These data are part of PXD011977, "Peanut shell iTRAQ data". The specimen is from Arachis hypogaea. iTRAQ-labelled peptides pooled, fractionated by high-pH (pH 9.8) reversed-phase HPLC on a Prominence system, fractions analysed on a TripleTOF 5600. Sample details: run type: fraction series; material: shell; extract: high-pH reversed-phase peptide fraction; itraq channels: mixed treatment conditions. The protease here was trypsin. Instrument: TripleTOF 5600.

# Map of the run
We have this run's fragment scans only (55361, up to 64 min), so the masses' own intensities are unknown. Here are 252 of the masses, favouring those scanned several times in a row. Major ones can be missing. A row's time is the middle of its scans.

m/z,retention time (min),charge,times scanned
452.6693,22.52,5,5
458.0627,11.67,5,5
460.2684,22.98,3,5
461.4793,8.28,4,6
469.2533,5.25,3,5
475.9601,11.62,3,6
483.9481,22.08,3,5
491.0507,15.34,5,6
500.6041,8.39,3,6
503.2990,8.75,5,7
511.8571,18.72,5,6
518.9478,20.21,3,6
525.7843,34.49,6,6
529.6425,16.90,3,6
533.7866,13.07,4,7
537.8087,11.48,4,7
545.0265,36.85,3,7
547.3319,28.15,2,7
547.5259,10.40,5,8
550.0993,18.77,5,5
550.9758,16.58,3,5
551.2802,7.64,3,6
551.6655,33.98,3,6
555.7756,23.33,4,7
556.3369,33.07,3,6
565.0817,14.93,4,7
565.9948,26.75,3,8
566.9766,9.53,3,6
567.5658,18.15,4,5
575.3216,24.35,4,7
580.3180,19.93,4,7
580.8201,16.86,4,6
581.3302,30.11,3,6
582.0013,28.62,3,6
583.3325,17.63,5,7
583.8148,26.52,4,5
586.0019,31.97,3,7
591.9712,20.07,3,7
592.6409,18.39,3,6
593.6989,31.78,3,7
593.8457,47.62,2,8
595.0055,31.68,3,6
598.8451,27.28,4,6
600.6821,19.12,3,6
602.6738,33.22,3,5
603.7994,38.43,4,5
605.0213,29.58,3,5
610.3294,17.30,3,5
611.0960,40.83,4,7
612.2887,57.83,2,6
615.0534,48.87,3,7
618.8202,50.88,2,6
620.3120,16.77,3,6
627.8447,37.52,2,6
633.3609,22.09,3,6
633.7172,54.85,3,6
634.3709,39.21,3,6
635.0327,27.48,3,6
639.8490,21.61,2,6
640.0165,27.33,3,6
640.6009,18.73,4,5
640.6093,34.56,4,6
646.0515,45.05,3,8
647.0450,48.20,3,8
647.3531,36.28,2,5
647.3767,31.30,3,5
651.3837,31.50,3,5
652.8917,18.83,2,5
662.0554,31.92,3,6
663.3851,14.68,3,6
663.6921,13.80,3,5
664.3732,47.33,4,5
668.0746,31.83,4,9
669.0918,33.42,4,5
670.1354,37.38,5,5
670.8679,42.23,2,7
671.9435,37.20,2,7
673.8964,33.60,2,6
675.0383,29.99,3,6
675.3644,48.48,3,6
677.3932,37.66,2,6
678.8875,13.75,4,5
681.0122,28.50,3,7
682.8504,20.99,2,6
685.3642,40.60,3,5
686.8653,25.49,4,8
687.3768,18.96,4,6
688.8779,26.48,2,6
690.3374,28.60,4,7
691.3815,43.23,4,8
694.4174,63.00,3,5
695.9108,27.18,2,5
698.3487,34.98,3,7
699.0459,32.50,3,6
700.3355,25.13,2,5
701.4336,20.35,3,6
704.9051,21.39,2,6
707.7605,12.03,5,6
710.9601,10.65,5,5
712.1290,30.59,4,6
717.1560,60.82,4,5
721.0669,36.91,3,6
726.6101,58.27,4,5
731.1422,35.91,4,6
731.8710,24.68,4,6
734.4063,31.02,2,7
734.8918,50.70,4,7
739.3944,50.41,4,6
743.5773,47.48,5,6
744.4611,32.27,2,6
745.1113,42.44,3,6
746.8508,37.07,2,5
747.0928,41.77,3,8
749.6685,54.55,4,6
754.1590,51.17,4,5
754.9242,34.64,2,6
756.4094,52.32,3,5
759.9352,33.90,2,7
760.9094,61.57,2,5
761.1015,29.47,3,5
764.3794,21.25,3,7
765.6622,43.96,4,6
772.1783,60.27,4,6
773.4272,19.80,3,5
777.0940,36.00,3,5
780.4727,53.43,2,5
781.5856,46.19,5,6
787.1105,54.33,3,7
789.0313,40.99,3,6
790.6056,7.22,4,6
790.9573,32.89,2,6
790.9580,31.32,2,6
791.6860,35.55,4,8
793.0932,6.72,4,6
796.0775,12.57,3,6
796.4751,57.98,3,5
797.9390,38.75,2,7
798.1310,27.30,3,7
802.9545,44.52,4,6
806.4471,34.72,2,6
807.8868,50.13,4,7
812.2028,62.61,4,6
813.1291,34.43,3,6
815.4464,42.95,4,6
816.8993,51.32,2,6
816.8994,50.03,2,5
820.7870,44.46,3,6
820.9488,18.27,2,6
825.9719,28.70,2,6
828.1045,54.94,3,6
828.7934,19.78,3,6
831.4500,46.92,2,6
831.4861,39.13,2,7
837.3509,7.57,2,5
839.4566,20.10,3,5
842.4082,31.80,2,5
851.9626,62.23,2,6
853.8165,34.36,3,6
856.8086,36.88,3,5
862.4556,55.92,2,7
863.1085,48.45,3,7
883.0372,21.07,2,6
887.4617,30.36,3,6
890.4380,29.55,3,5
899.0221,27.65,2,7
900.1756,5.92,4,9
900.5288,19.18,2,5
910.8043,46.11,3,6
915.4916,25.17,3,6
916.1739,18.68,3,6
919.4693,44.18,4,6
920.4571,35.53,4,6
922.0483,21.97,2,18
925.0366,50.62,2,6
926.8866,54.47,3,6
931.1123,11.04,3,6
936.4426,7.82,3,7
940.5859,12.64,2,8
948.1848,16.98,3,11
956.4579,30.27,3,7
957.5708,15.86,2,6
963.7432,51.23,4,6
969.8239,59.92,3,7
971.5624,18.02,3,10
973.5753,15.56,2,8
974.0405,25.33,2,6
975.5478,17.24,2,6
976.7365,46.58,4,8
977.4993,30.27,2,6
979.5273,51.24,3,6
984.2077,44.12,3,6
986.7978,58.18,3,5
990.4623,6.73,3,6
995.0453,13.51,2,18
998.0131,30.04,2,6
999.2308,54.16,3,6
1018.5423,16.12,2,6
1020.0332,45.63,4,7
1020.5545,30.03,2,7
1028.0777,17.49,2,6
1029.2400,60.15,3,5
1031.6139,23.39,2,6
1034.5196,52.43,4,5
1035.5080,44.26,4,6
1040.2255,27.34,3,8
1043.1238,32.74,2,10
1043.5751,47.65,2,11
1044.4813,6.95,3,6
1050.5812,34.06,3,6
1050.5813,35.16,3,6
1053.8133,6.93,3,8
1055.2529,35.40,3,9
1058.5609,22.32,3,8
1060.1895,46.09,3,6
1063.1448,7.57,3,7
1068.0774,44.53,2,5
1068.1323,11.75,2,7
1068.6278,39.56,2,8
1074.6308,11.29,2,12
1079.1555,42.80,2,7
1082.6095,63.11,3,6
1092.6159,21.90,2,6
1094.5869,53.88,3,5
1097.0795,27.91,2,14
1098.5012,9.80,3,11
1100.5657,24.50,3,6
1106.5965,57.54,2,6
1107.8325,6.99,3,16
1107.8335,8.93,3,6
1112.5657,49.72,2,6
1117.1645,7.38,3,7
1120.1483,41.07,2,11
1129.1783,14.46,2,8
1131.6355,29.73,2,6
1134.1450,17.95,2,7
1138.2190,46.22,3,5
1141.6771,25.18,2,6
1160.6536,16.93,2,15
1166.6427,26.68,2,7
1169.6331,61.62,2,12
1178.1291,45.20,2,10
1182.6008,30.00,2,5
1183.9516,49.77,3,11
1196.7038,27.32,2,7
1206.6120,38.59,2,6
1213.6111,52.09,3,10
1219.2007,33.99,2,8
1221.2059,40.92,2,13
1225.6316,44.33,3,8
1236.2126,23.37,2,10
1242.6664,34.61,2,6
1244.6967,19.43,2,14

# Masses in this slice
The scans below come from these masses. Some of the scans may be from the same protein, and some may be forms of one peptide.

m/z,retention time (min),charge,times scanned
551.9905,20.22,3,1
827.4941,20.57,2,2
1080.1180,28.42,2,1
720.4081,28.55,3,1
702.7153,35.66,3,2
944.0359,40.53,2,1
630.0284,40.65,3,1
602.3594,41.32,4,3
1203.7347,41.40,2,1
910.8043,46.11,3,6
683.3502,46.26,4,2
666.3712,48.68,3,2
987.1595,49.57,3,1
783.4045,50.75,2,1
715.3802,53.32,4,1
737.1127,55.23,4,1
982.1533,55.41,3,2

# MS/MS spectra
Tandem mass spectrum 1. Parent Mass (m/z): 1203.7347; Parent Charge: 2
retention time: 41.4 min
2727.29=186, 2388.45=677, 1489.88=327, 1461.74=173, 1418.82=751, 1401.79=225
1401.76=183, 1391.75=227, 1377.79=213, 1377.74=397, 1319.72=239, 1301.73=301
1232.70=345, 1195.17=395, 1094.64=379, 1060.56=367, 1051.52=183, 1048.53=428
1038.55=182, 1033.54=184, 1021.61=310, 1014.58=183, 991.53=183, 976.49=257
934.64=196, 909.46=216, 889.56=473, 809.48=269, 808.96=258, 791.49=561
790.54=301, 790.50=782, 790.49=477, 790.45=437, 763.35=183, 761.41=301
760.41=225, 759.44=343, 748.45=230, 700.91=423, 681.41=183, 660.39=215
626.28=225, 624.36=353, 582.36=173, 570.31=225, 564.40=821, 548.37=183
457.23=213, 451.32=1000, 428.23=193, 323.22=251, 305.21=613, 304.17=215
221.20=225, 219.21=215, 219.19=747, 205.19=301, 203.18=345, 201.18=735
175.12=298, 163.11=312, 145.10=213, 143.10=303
Peak identities: whole tag (305.21), y1 (451.32), y2 (564.40), b9²⁺ (660.39), b10-H2O²⁺ (700.91), b11²⁺ (759.44), y4 (790.50), y5 (889.56), b8 (1232.70), b9-H2O (1301.73), b9 (1319.72), b10-NH3 (1401.79), b10 (1418.82)
Peptide matches:
1. [iTRAQ8plex]-YRPGMPILSVVVPEIK[iTRAQ8plex] [0.90]

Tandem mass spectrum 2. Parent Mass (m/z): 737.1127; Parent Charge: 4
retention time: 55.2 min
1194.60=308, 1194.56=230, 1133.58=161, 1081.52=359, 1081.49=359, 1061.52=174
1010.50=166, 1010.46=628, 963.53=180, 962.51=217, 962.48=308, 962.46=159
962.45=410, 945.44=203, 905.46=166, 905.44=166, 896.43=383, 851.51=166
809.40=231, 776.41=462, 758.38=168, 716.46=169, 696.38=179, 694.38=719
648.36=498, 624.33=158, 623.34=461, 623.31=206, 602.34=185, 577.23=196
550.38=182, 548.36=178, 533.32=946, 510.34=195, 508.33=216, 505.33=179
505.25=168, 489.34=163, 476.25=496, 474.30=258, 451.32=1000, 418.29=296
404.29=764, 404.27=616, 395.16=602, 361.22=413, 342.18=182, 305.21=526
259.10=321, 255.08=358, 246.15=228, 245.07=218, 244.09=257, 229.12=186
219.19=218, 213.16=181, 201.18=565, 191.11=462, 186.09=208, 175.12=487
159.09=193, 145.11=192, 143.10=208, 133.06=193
Peak identities: y1 (175.12), b1 (404.29), a2 (505.33), b2 (533.32), y5 (623.34), b3 (648.36), y6 (694.38), b4 (776.41), y7 (809.40), y8 (896.43), b5 (905.46), b6-NH3 (945.44), b6 (962.48), y9 (1010.46), b7 (1061.52), y10 (1081.52), y11 (1194.60)
Peptide matches:
1. [iTRAQ8plex]-VEN[Deamidated]QEGVANFDEILANSDAFMVAR via the M+1 peak [0.70]
2. [iTRAQ8plex]-VEN[Deamidated]QEGVAN[Deamidated]FDEILANSDAFMVAR [0.20]

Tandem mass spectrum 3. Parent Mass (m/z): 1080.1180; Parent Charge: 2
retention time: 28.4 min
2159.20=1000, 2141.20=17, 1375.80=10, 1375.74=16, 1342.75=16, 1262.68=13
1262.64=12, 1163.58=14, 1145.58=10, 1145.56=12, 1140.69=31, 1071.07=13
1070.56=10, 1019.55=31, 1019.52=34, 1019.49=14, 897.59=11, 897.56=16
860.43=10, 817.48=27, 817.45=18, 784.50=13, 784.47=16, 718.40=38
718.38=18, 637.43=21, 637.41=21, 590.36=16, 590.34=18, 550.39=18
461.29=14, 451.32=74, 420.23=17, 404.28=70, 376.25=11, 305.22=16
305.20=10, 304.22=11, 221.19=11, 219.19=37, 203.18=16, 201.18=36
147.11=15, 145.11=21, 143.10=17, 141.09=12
Peak identities: b1 (404.28), y1 (451.32), y2 (550.39), b3 (590.34), y3 (637.43), b4 (718.40), y4 (784.50), b5 (817.48), y5 (897.56), b7 (1019.52), y8 (1140.69), b9-H2O (1145.58), b9 (1163.58), b10 (1262.64), y10 (1342.75), b11 (1375.74)
Peptide matches:
1. [iTRAQ8plex]-VGEQVSDGSVLFSVK[iTRAQ8plex] [0.99]

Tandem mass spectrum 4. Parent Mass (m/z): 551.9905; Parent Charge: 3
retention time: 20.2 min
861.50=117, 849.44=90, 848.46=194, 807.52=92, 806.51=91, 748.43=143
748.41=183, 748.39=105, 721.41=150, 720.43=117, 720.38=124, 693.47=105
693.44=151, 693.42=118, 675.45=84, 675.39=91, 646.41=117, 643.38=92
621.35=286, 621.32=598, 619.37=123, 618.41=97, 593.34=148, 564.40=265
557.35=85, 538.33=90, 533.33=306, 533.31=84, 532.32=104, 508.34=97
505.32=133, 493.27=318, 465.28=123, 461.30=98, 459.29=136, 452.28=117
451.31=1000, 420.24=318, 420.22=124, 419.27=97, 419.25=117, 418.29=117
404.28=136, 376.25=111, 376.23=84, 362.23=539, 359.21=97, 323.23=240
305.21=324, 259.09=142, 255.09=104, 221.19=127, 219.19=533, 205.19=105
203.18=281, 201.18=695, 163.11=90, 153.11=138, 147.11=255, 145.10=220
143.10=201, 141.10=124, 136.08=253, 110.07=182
Peak identities: whole tag (305.21), b1 (362.23), y1 (451.31), y5-NH3²⁺ (459.29), a2 (465.28), b2 (493.27), y6-H2O²⁺ (508.34), y2 (564.40), a3 (593.34), b3 (621.32), y3-H2O (675.45), y3 (693.44), b5 (848.46)
Peptide matches:
1. [iTRAQ8plex]-GMQVQLELK[iTRAQ8plex] [0.99]

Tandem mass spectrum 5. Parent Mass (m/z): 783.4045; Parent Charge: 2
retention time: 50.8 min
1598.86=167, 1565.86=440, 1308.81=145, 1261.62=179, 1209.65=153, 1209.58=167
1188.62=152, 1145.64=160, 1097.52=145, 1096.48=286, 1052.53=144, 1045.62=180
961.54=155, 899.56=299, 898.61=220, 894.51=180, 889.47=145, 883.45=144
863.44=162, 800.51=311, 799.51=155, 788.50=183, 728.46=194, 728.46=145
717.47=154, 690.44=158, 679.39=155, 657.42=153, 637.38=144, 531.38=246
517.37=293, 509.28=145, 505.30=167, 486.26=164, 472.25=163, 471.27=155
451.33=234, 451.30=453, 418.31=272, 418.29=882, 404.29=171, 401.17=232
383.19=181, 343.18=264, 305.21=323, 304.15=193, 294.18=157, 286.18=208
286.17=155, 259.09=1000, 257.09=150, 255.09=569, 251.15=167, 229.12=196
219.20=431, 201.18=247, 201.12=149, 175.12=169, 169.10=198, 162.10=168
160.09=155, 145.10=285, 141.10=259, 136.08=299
Peak identities: nothing assigned
Peptide matches: unassigned

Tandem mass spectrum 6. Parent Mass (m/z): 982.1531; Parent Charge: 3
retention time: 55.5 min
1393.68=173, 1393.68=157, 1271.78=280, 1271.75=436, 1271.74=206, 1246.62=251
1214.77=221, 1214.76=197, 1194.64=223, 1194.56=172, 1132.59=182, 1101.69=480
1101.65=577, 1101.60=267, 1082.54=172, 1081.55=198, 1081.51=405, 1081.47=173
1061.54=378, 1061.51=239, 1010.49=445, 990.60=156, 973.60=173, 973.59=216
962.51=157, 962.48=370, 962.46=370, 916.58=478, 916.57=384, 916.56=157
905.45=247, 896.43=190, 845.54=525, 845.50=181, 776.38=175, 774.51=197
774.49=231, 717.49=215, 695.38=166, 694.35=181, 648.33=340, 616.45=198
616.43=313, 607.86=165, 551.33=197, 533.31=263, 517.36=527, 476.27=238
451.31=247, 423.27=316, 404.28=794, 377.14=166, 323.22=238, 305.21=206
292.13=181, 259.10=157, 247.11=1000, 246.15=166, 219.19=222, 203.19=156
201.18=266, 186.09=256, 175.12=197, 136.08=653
Peak identities: y1 (175.12), y2 (246.15), NFD internal (377.14), b1 (404.28), y4 (476.27), b2 (533.31), y14²⁺ (776.38), y8 (896.43), b5 (905.45), b6 (962.48), y9 (1010.49), b7 (1061.54), y10 (1081.51), b8 (1132.59), b9 (1246.62), b10 (1393.68)
Peptide matches:
1. [iTRAQ8plex]-VEN[Deamidated]QEGVANFDEILANSDAFMVAR [0.75]
2. [iTRAQ8plex]-VENQ[Deamidated]EGVANFDEILANSDAFMVAR [0.20]

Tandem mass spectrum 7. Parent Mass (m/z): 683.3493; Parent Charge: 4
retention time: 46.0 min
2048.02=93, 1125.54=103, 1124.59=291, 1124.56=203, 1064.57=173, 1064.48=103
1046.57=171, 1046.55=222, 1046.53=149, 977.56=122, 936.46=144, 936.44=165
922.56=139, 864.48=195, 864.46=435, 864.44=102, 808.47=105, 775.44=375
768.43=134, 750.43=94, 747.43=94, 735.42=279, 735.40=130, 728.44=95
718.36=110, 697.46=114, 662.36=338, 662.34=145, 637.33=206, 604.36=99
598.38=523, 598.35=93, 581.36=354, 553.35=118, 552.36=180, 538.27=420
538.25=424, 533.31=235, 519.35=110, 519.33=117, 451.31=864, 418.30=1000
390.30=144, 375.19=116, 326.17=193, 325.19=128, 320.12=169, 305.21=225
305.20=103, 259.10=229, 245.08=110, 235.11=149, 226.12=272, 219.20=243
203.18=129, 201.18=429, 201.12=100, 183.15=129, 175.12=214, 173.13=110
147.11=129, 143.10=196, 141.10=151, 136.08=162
Peak identities: immonium Y (136.08), y1 (175.12), whole tag (305.21), FGD internal (320.12), y3 (375.19), a1 (390.30), b1 (418.30), b2 (519.35), y4 (538.27), y5 (637.33), b4 (735.42), b5 (864.46), y8 (936.46), b6 (977.56), b7-H2O (1046.57), b7 (1064.57)
Peptide matches:
1. [iTRAQ8plex]-ITTDEISIVFGDAQGNQVYAER [0.99]

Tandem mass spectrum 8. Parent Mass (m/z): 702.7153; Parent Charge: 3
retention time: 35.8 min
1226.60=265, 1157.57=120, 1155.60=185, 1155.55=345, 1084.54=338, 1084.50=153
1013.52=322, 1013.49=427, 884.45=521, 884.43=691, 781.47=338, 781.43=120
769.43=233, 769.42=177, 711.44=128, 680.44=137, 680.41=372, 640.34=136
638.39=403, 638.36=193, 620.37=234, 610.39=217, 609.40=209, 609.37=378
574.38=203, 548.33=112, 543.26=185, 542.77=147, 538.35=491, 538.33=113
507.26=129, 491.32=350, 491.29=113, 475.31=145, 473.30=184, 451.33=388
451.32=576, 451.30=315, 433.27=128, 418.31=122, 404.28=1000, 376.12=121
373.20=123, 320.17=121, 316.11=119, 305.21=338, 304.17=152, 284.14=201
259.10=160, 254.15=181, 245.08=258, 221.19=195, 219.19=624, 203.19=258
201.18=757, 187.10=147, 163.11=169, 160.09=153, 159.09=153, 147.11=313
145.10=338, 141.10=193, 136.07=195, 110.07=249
Peak identities: whole tag (305.21), DEA internal (316.11), MDE internal (376.12), b1 (404.28), y1 (451.32), b2-H2O (473.30), b2 (491.32), y9-H2O²⁺ (538.33), y2 (538.35), y3 (609.40), a3 (610.39), b3-H2O (620.37), b3 (638.39), y4 (680.41), b4 (769.42), y5 (781.47), b5 (884.45), b6 (1013.49), b7 (1084.54), b8 (1155.55), b9 (1226.60)
Peptide matches:
1. [iTRAQ8plex]-VSFMDEAAAVTAASK[iTRAQ8plex] [0.99]

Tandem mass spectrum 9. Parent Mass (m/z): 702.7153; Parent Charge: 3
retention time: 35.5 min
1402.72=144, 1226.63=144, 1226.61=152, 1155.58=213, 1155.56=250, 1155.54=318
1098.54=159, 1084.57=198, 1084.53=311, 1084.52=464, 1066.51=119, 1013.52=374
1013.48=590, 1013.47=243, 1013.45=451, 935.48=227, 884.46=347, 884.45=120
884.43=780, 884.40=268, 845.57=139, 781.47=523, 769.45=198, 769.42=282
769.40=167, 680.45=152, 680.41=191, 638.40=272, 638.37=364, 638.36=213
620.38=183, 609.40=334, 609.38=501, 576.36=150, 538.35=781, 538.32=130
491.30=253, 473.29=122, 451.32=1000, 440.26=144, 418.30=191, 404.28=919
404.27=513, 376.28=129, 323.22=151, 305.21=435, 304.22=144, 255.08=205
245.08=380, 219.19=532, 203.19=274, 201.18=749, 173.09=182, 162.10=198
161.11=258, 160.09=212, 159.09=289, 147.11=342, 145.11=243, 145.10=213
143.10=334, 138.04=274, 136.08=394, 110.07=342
Same precursor as scan 8 and at about the same time. Recurring here: that scan's b5, b6, b7, b8, b9, y1, y2 and y5.
Peak identities: b1 (404.28), y1 (451.32), b2 (491.30), y9-H2O²⁺ (538.32), y2 (538.35), y3 (609.38), b3-H2O (620.38), b3 (638.37), b4 (769.42), y5 (781.47), b5 (884.45), b6 (1013.48), b7-H2O (1066.51), b7 (1084.53), b8 (1155.56), b9 (1226.61)
Peptide matches:
1. [iTRAQ8plex]-VSFMDEAAAVTAASK[iTRAQ8plex] [0.99]

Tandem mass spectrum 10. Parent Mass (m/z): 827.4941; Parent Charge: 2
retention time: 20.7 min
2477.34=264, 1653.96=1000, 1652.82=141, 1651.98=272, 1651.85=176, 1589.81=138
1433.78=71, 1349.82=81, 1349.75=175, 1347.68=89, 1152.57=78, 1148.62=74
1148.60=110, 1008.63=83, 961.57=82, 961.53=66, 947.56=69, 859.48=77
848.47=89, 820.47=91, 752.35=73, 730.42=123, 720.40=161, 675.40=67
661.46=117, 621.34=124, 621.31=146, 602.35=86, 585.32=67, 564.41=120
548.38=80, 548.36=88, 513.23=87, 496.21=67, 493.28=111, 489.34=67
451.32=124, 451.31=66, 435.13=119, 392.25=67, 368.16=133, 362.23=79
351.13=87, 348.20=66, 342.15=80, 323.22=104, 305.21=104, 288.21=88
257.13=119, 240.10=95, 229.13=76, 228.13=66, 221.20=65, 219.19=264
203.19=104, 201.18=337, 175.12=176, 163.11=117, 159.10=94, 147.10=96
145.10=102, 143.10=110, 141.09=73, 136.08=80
The same neutral mass as scan 4, at another charge and at about the same time. Recurring here: scan 4's b1, b2, b5 and y1.
Peak identities: whole tag (305.21), b1 (362.23), y1 (451.32), b2 (493.28), b3 (621.34), b4 (720.40), a5 (820.47), b5 (848.47), b6 (961.53)
Peptide matches:
1. [iTRAQ8plex]-GMQVQLELK[iTRAQ8plex] [0.90]

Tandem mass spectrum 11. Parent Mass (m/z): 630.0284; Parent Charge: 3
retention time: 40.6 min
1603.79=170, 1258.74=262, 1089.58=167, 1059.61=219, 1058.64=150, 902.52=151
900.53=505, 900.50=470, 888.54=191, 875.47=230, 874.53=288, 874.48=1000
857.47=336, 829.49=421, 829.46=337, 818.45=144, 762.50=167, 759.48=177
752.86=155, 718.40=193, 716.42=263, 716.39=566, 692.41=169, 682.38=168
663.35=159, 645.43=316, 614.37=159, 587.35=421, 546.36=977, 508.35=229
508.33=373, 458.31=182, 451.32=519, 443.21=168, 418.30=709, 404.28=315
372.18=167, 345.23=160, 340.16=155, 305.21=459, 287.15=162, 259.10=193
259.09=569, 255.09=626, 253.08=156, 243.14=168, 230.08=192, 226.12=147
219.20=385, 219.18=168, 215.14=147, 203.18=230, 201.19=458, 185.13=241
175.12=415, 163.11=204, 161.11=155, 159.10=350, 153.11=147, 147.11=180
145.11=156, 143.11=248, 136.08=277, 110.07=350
Peak identities: y1 (175.12), whole tag (305.21), y3 (345.23), b1 (418.30), ALEE internal (443.21), y4 (458.31), b2 (546.36), y5 (587.35), b3 (645.43), y6 (716.39), y7 (829.49), b5-NH3 (857.47), b5 (874.48)
Peptide matches:
1. [iTRAQ8plex]-LQVNDIALEELAVR via the M+1 peak [0.60]
2. [iTRAQ8plex]-LQVN[Deamidated]DIALEELAVR [0.20]

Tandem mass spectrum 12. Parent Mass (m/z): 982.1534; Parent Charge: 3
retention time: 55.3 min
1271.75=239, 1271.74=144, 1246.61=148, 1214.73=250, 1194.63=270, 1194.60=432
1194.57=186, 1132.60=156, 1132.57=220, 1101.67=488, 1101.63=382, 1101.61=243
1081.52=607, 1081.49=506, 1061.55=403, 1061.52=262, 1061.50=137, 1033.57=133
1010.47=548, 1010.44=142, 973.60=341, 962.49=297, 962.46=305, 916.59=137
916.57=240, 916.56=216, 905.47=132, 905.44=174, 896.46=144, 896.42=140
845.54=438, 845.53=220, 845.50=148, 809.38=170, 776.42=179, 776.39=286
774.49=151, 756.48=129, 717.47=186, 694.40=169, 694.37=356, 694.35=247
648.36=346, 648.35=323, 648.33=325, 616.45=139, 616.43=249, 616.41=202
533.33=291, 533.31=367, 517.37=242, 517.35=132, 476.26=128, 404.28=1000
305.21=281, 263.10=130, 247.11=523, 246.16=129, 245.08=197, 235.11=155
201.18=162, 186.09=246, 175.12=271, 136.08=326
Peak identities: y1 (175.12), whole tag (305.21), b1 (404.28), y4 (476.26), b2 (533.33), b3 (648.35), y6 (694.37), y14²⁺ (776.39), b4 (776.42), y7 (809.38), y8 (896.42), b5 (905.44), b6 (962.46), y9 (1010.47), b7 (1061.55), y10 (1081.52), b8 (1132.57), y11 (1194.60), b9 (1246.61)
Peptide matches:
1. [iTRAQ8plex]-VEN[Deamidated]QEGVANFDEILANSDAFMVAR [0.98]

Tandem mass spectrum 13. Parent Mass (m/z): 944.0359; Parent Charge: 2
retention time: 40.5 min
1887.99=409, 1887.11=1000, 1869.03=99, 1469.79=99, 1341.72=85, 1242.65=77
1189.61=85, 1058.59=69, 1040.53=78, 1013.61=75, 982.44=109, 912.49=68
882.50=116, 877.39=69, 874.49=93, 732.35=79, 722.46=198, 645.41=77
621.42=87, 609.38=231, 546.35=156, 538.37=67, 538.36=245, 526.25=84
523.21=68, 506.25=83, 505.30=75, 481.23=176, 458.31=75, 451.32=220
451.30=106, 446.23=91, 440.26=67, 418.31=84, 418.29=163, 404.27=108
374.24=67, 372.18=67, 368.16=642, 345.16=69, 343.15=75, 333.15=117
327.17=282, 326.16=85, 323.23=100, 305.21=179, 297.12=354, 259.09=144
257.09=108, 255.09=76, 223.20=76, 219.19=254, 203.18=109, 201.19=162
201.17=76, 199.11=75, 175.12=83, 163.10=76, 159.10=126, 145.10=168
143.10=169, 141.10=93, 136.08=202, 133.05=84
Peak identities: y1 (175.12), whole tag (305.21), b1 (418.29), y4 (458.31), b2 (546.35), b3 (645.41), b5 (874.49), y8-H2O (882.50), y9 (1013.61), b7 (1058.59), y11 (1242.65), y12 (1341.72), y13 (1469.79)
Peptide matches:
1. [iTRAQ8plex]-LQVNDIALEELAVR [0.90]

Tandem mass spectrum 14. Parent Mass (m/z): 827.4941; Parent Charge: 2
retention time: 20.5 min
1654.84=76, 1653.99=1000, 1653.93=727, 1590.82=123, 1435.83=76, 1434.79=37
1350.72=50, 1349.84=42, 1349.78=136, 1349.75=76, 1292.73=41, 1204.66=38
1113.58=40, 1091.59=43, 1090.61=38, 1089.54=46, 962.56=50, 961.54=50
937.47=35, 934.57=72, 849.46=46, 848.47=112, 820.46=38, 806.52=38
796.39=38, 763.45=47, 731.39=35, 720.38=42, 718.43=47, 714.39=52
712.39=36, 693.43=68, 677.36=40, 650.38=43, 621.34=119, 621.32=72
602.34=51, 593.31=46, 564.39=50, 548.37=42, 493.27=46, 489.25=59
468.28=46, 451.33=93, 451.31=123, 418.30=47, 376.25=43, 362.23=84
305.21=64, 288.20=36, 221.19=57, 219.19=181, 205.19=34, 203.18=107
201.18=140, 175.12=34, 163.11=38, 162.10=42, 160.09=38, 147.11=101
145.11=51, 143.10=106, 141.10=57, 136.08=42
Same precursor as scan 10 and at about the same time. Shared peaks include scan 10's b1, b2, b3, b5, b6 and y1.
Peak identities: b1 (362.23), y1 (451.31), b2 (493.27), y2 (564.39), b3 (621.34), y3 (693.43), y4 (806.52), a5 (820.46), b5 (848.47), y5 (934.57), b6 (961.54), y8 (1292.73)
Peptide matches:
1. [iTRAQ8plex]-GMQVQLELK[iTRAQ8plex] [0.90]

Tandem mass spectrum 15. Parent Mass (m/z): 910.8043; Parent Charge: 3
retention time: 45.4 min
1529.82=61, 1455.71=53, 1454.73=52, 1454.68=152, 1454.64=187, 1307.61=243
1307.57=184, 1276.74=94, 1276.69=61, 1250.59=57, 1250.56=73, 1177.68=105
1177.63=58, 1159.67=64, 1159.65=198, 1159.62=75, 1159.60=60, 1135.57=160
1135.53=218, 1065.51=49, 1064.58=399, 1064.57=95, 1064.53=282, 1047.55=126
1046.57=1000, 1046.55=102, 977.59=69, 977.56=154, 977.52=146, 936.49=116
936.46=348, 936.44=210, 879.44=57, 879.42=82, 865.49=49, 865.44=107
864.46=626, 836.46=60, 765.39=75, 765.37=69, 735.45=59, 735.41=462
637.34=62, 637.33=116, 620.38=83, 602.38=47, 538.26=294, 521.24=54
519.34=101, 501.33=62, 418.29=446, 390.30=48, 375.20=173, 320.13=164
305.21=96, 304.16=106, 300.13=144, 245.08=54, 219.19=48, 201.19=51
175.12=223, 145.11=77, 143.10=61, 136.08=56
Same neutral mass as scan 7, at another charge. Recurring here: that scan's b5, b6, b7, y1, y3, y4, y5 and y8.
Peak identities: immonium Y (136.08), y1 (175.12), DE internal (245.08), y2 (304.16), whole tag (305.21), FGD internal (320.13), y3 (375.20), a1 (390.30), b1 (418.29), b2-H2O (501.33), b2 (519.34), y4-NH3 (521.24), y4 (538.26), b3-H2O (602.38), b3 (620.38), y5 (637.33), b4 (735.41), y6 (765.39), b5 (864.46), y7 (879.44), y8 (936.46), b6 (977.56), b7-H2O (1046.57), y9 (1064.53), b7 (1064.58), y10 (1135.53), b8-H2O (1159.65), b8 (1177.68), y11 (1250.59), b9 (1276.74), y12 (1307.61), y13 (1454.68)
Peptide matches:
1. [iTRAQ8plex]-ITTDEISIVFGDAQGNQVYAER [0.99]

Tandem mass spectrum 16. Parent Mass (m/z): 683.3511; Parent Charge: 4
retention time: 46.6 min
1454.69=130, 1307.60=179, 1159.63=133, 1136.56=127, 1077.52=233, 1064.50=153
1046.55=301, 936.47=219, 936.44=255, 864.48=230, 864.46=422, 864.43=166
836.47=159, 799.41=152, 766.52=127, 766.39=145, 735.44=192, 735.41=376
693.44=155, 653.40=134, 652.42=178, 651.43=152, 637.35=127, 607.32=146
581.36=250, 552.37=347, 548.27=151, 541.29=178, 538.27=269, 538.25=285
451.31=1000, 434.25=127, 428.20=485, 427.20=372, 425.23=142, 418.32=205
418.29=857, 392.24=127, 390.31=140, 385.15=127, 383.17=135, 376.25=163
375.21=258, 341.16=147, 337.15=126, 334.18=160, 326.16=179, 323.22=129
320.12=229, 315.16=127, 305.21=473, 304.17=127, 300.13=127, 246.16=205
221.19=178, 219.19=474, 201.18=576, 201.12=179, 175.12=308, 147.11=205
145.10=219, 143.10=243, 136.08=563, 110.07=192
Same precursor as scan 7. Recurring here: that scan's b1, b4, b5, y1 and y8.
Peak identities: immonium Y (136.08), y1 (175.12), y2 (304.17), whole tag (305.21), FGD internal (320.12), y3 (375.21), b1 (418.29), y4 (538.25), b4 (735.41), b5 (864.46), y8 (936.44), b7-H2O (1046.55), y9 (1064.50), b8-H2O (1159.63), y12 (1307.60), y13 (1454.69)
Peptide matches:
1. [iTRAQ8plex]-ITTDEISIVFGDAQGNQVYAER [0.99]

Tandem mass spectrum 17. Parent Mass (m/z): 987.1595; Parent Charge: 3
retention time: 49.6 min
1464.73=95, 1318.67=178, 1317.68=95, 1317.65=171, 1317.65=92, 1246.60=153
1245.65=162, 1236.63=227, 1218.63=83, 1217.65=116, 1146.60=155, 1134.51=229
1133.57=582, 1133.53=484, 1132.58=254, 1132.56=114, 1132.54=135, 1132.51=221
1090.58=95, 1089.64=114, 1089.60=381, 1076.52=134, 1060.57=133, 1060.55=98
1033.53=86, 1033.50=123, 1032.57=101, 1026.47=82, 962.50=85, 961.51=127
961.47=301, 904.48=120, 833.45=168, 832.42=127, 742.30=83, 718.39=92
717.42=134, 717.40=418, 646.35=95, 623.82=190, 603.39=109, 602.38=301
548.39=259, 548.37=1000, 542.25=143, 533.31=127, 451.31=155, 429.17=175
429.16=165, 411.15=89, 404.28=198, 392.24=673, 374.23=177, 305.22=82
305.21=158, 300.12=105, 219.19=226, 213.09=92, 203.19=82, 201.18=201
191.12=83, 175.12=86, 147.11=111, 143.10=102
Peak identities: y1 (175.12), whole tag (305.21), b1 (404.28), b2 (533.31), b5 (904.48), b6 (961.47), y9 (1026.47), y10-CH4SO (1033.50), b7 (1060.55), b9 (1245.65)
Peptide matches:
1. [iTRAQ8plex]-VENQEGVANFDEILANSDAFM[Oxidation]VAR [0.90]

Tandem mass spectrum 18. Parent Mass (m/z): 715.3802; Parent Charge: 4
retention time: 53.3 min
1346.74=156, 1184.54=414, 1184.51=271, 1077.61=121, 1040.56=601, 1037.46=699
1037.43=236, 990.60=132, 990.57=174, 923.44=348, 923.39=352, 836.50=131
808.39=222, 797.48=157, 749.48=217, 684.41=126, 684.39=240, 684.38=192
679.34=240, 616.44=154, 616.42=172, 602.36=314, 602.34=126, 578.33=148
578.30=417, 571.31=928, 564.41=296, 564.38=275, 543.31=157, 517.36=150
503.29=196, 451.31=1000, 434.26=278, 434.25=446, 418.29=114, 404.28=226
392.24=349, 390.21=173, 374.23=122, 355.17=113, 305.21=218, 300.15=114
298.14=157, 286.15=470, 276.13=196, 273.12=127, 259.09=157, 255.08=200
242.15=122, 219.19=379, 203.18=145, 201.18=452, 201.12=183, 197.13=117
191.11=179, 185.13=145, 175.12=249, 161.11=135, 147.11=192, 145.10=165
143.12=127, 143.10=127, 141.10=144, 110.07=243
Peak identities: nothing assigned
Peptide matches: none found

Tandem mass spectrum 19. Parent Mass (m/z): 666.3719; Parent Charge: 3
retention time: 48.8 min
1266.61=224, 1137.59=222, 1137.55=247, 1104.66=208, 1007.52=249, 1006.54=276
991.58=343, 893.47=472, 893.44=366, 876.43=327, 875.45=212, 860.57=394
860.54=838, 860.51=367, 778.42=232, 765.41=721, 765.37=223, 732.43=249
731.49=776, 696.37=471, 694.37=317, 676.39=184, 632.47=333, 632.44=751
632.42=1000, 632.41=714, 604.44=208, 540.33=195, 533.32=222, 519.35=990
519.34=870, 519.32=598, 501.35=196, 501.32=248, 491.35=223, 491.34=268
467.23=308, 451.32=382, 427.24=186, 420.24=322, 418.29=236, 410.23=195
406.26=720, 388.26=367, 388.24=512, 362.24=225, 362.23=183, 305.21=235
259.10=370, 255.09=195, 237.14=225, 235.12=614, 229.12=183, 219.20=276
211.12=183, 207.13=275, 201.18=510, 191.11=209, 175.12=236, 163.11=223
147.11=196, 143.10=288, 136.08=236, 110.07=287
Peak identities: b1 (406.26), y4 (467.23), a2 (491.35), b2-H2O (501.32), b2 (519.34), a3 (604.44), b3 (632.42), y6 (694.37), b4 (731.49), y7 (765.41), b5 (860.54), y8-H2O (875.45), y8-NH3 (876.43), y8 (893.47), b6 (991.58), y9 (1006.54), b7 (1104.66), y10 (1137.59), y11 (1266.61)
Peptide matches:
1. [iTRAQ8plex]-TLIVEMLQAARPHVD [0.99]

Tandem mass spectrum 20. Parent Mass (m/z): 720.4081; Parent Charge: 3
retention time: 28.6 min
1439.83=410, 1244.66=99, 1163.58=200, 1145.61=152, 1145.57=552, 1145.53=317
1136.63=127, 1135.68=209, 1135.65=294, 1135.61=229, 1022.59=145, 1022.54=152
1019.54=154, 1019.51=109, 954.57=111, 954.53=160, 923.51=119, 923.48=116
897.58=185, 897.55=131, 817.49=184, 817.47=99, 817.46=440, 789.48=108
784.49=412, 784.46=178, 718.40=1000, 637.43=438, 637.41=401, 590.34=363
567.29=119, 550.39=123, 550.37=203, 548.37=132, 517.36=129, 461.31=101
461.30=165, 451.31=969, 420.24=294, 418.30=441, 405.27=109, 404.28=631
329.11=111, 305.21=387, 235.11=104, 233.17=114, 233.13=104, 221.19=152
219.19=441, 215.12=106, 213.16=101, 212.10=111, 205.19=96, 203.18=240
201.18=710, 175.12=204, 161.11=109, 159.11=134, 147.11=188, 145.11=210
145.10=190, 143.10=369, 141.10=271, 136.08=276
Same neutral mass as scan 3, in a different charge state and at about the same time. The peaks in common include that scan's b5, b7, b9, y1, y2, y3, y4 and y5.
Peak identities: whole tag (305.21), b1 (404.28), y1 (451.31), b2 (461.30), y2 (550.39), b3 (590.34), y3 (637.43), b4 (718.40), y4 (784.49), b5 (817.47), y5 (897.58), b7 (1019.54), b9-H2O (1145.57), b9 (1163.58), b10-H2O (1244.66)
Peptide matches:
1. [iTRAQ8plex]-VGEQVSDGSVLFSVK[iTRAQ8plex] [0.99]

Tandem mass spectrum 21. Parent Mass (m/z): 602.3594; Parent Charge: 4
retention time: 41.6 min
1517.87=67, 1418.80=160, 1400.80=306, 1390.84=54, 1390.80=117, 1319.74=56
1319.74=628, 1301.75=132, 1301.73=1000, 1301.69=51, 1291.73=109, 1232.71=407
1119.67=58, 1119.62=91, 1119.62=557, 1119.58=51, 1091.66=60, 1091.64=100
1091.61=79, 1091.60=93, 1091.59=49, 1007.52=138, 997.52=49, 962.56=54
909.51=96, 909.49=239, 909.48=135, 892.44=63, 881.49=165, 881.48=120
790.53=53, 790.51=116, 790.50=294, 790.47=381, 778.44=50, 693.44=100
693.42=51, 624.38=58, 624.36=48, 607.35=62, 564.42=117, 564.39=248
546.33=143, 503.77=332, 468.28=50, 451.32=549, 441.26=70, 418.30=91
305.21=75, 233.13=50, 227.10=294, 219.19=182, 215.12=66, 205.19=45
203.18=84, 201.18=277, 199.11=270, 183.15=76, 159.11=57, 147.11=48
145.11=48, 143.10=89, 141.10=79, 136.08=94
The same neutral mass as scan 1, at another charge and at about the same time. The peaks in common include that scan's b8, b9, b10, y1, y2 and y4.
Peak identities: immonium Y (136.08), y1 (451.32), b1 (468.28), b6²⁺ (503.77), y2 (564.39), b2-NH3 (607.35), b2 (624.38), a3 (693.42), y3 (693.44), b4 (778.44), y4 (790.50), b5 (909.49), b7 (1119.62), b8 (1232.71), b9-H2O (1301.73), b9 (1319.74), b10-H2O (1400.80), b10 (1418.80), b11 (1517.87)
Peptide matches:
1. [iTRAQ8plex]-YRPGMPILSVVVPEIK[iTRAQ8plex] [0.99]

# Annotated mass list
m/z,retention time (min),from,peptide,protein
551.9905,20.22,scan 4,[iTRAQ8plex]-GMQVQLELK[iTRAQ8plex],Replication factor C subunit 1 (A0A445E1D9)
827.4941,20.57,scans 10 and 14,[iTRAQ8plex]-GMQVQLELK[iTRAQ8plex],Replication factor C subunit 1 (A0A445E1D9)
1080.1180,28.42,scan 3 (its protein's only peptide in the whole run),[iTRAQ8plex]-VGEQVSDGSVLFSVK[iTRAQ8plex],Methylcrotonoyl-CoA carboxylase subunit alpha (A0A445EFE9) (rests on one peptide)
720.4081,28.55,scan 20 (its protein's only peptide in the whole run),[iTRAQ8plex]-VGEQVSDGSVLFSVK[iTRAQ8plex],Methylcrotonoyl-CoA carboxylase subunit alpha (A0A445EFE9) (rests on one peptide)
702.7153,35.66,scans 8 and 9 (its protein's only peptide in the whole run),[iTRAQ8plex]-VSFMDEAAAVTAASK[iTRAQ8plex],J domain-containing protein (A0A445DVT5) (rests on one peptide)
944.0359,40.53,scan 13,[iTRAQ8plex]-LQVNDIALEELAVR,Replication factor C subunit 1 (A0A445E1D9)
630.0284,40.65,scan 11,[iTRAQ8plex]-LQVNDIALEELAVR via the M+1 peak (uncertain),"Replication factor C subunit 1 (A0A445E1D9), if the peptide is right"
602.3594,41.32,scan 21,[iTRAQ8plex]-YRPGMPILSVVVPEIK[iTRAQ8plex],Pyruvate kinase (A0A445DHF2)
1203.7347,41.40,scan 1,[iTRAQ8plex]-YRPGMPILSVVVPEIK[iTRAQ8plex],Pyruvate kinase (A0A445DHF2)
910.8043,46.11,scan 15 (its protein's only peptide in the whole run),[iTRAQ8plex]-ITTDEISIVFGDAQGNQVYAER,Embryo-specific protein (A0A445D4T4) (rests on one peptide)
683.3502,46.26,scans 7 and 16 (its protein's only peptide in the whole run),[iTRAQ8plex]-ITTDEISIVFGDAQGNQVYAER,Embryo-specific protein (A0A445D4T4) (rests on one peptide)
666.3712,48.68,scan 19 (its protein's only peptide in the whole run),[iTRAQ8plex]-TLIVEMLQAARPHVD,Uncharacterized protein (A0A445CSP0) (rests on one peptide)
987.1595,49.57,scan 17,[iTRAQ8plex]-VENQEGVANFDEILANSDAFM[Oxidation]VAR,Pyruvate kinase (A0A445DHF2)
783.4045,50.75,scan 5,not assigned,-
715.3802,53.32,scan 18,not assigned,-
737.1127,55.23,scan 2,[iTRAQ8plex]-VEN[Deamidated]QEGVANFDEILANSDAFMVAR via the M+1 peak (uncertain),Pyruvate kinase (A0A445DHF2)
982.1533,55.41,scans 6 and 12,[iTRAQ8plex]-VEN[Deamidated]QEGVANFDEILANSDAFMVAR,Pyruvate kinase (A0A445DHF2)

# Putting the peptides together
- Scans 1, 2, 6, 12, 17 and 21: 2 peptides of Pyruvate kinase (Ahy_A04g020321, A0A445DHF2). These scans cover residues 238-261 and 411-426 of its 507 residues.
- Scans 4, 10, 13 and 14: 2 peptides of Replication factor C subunit 1 (Ahy_A03g015730, A0A445E1D9). These scans cover residues 569-582 and 933-941 of its 973 residues. Scan 11 may belong here too.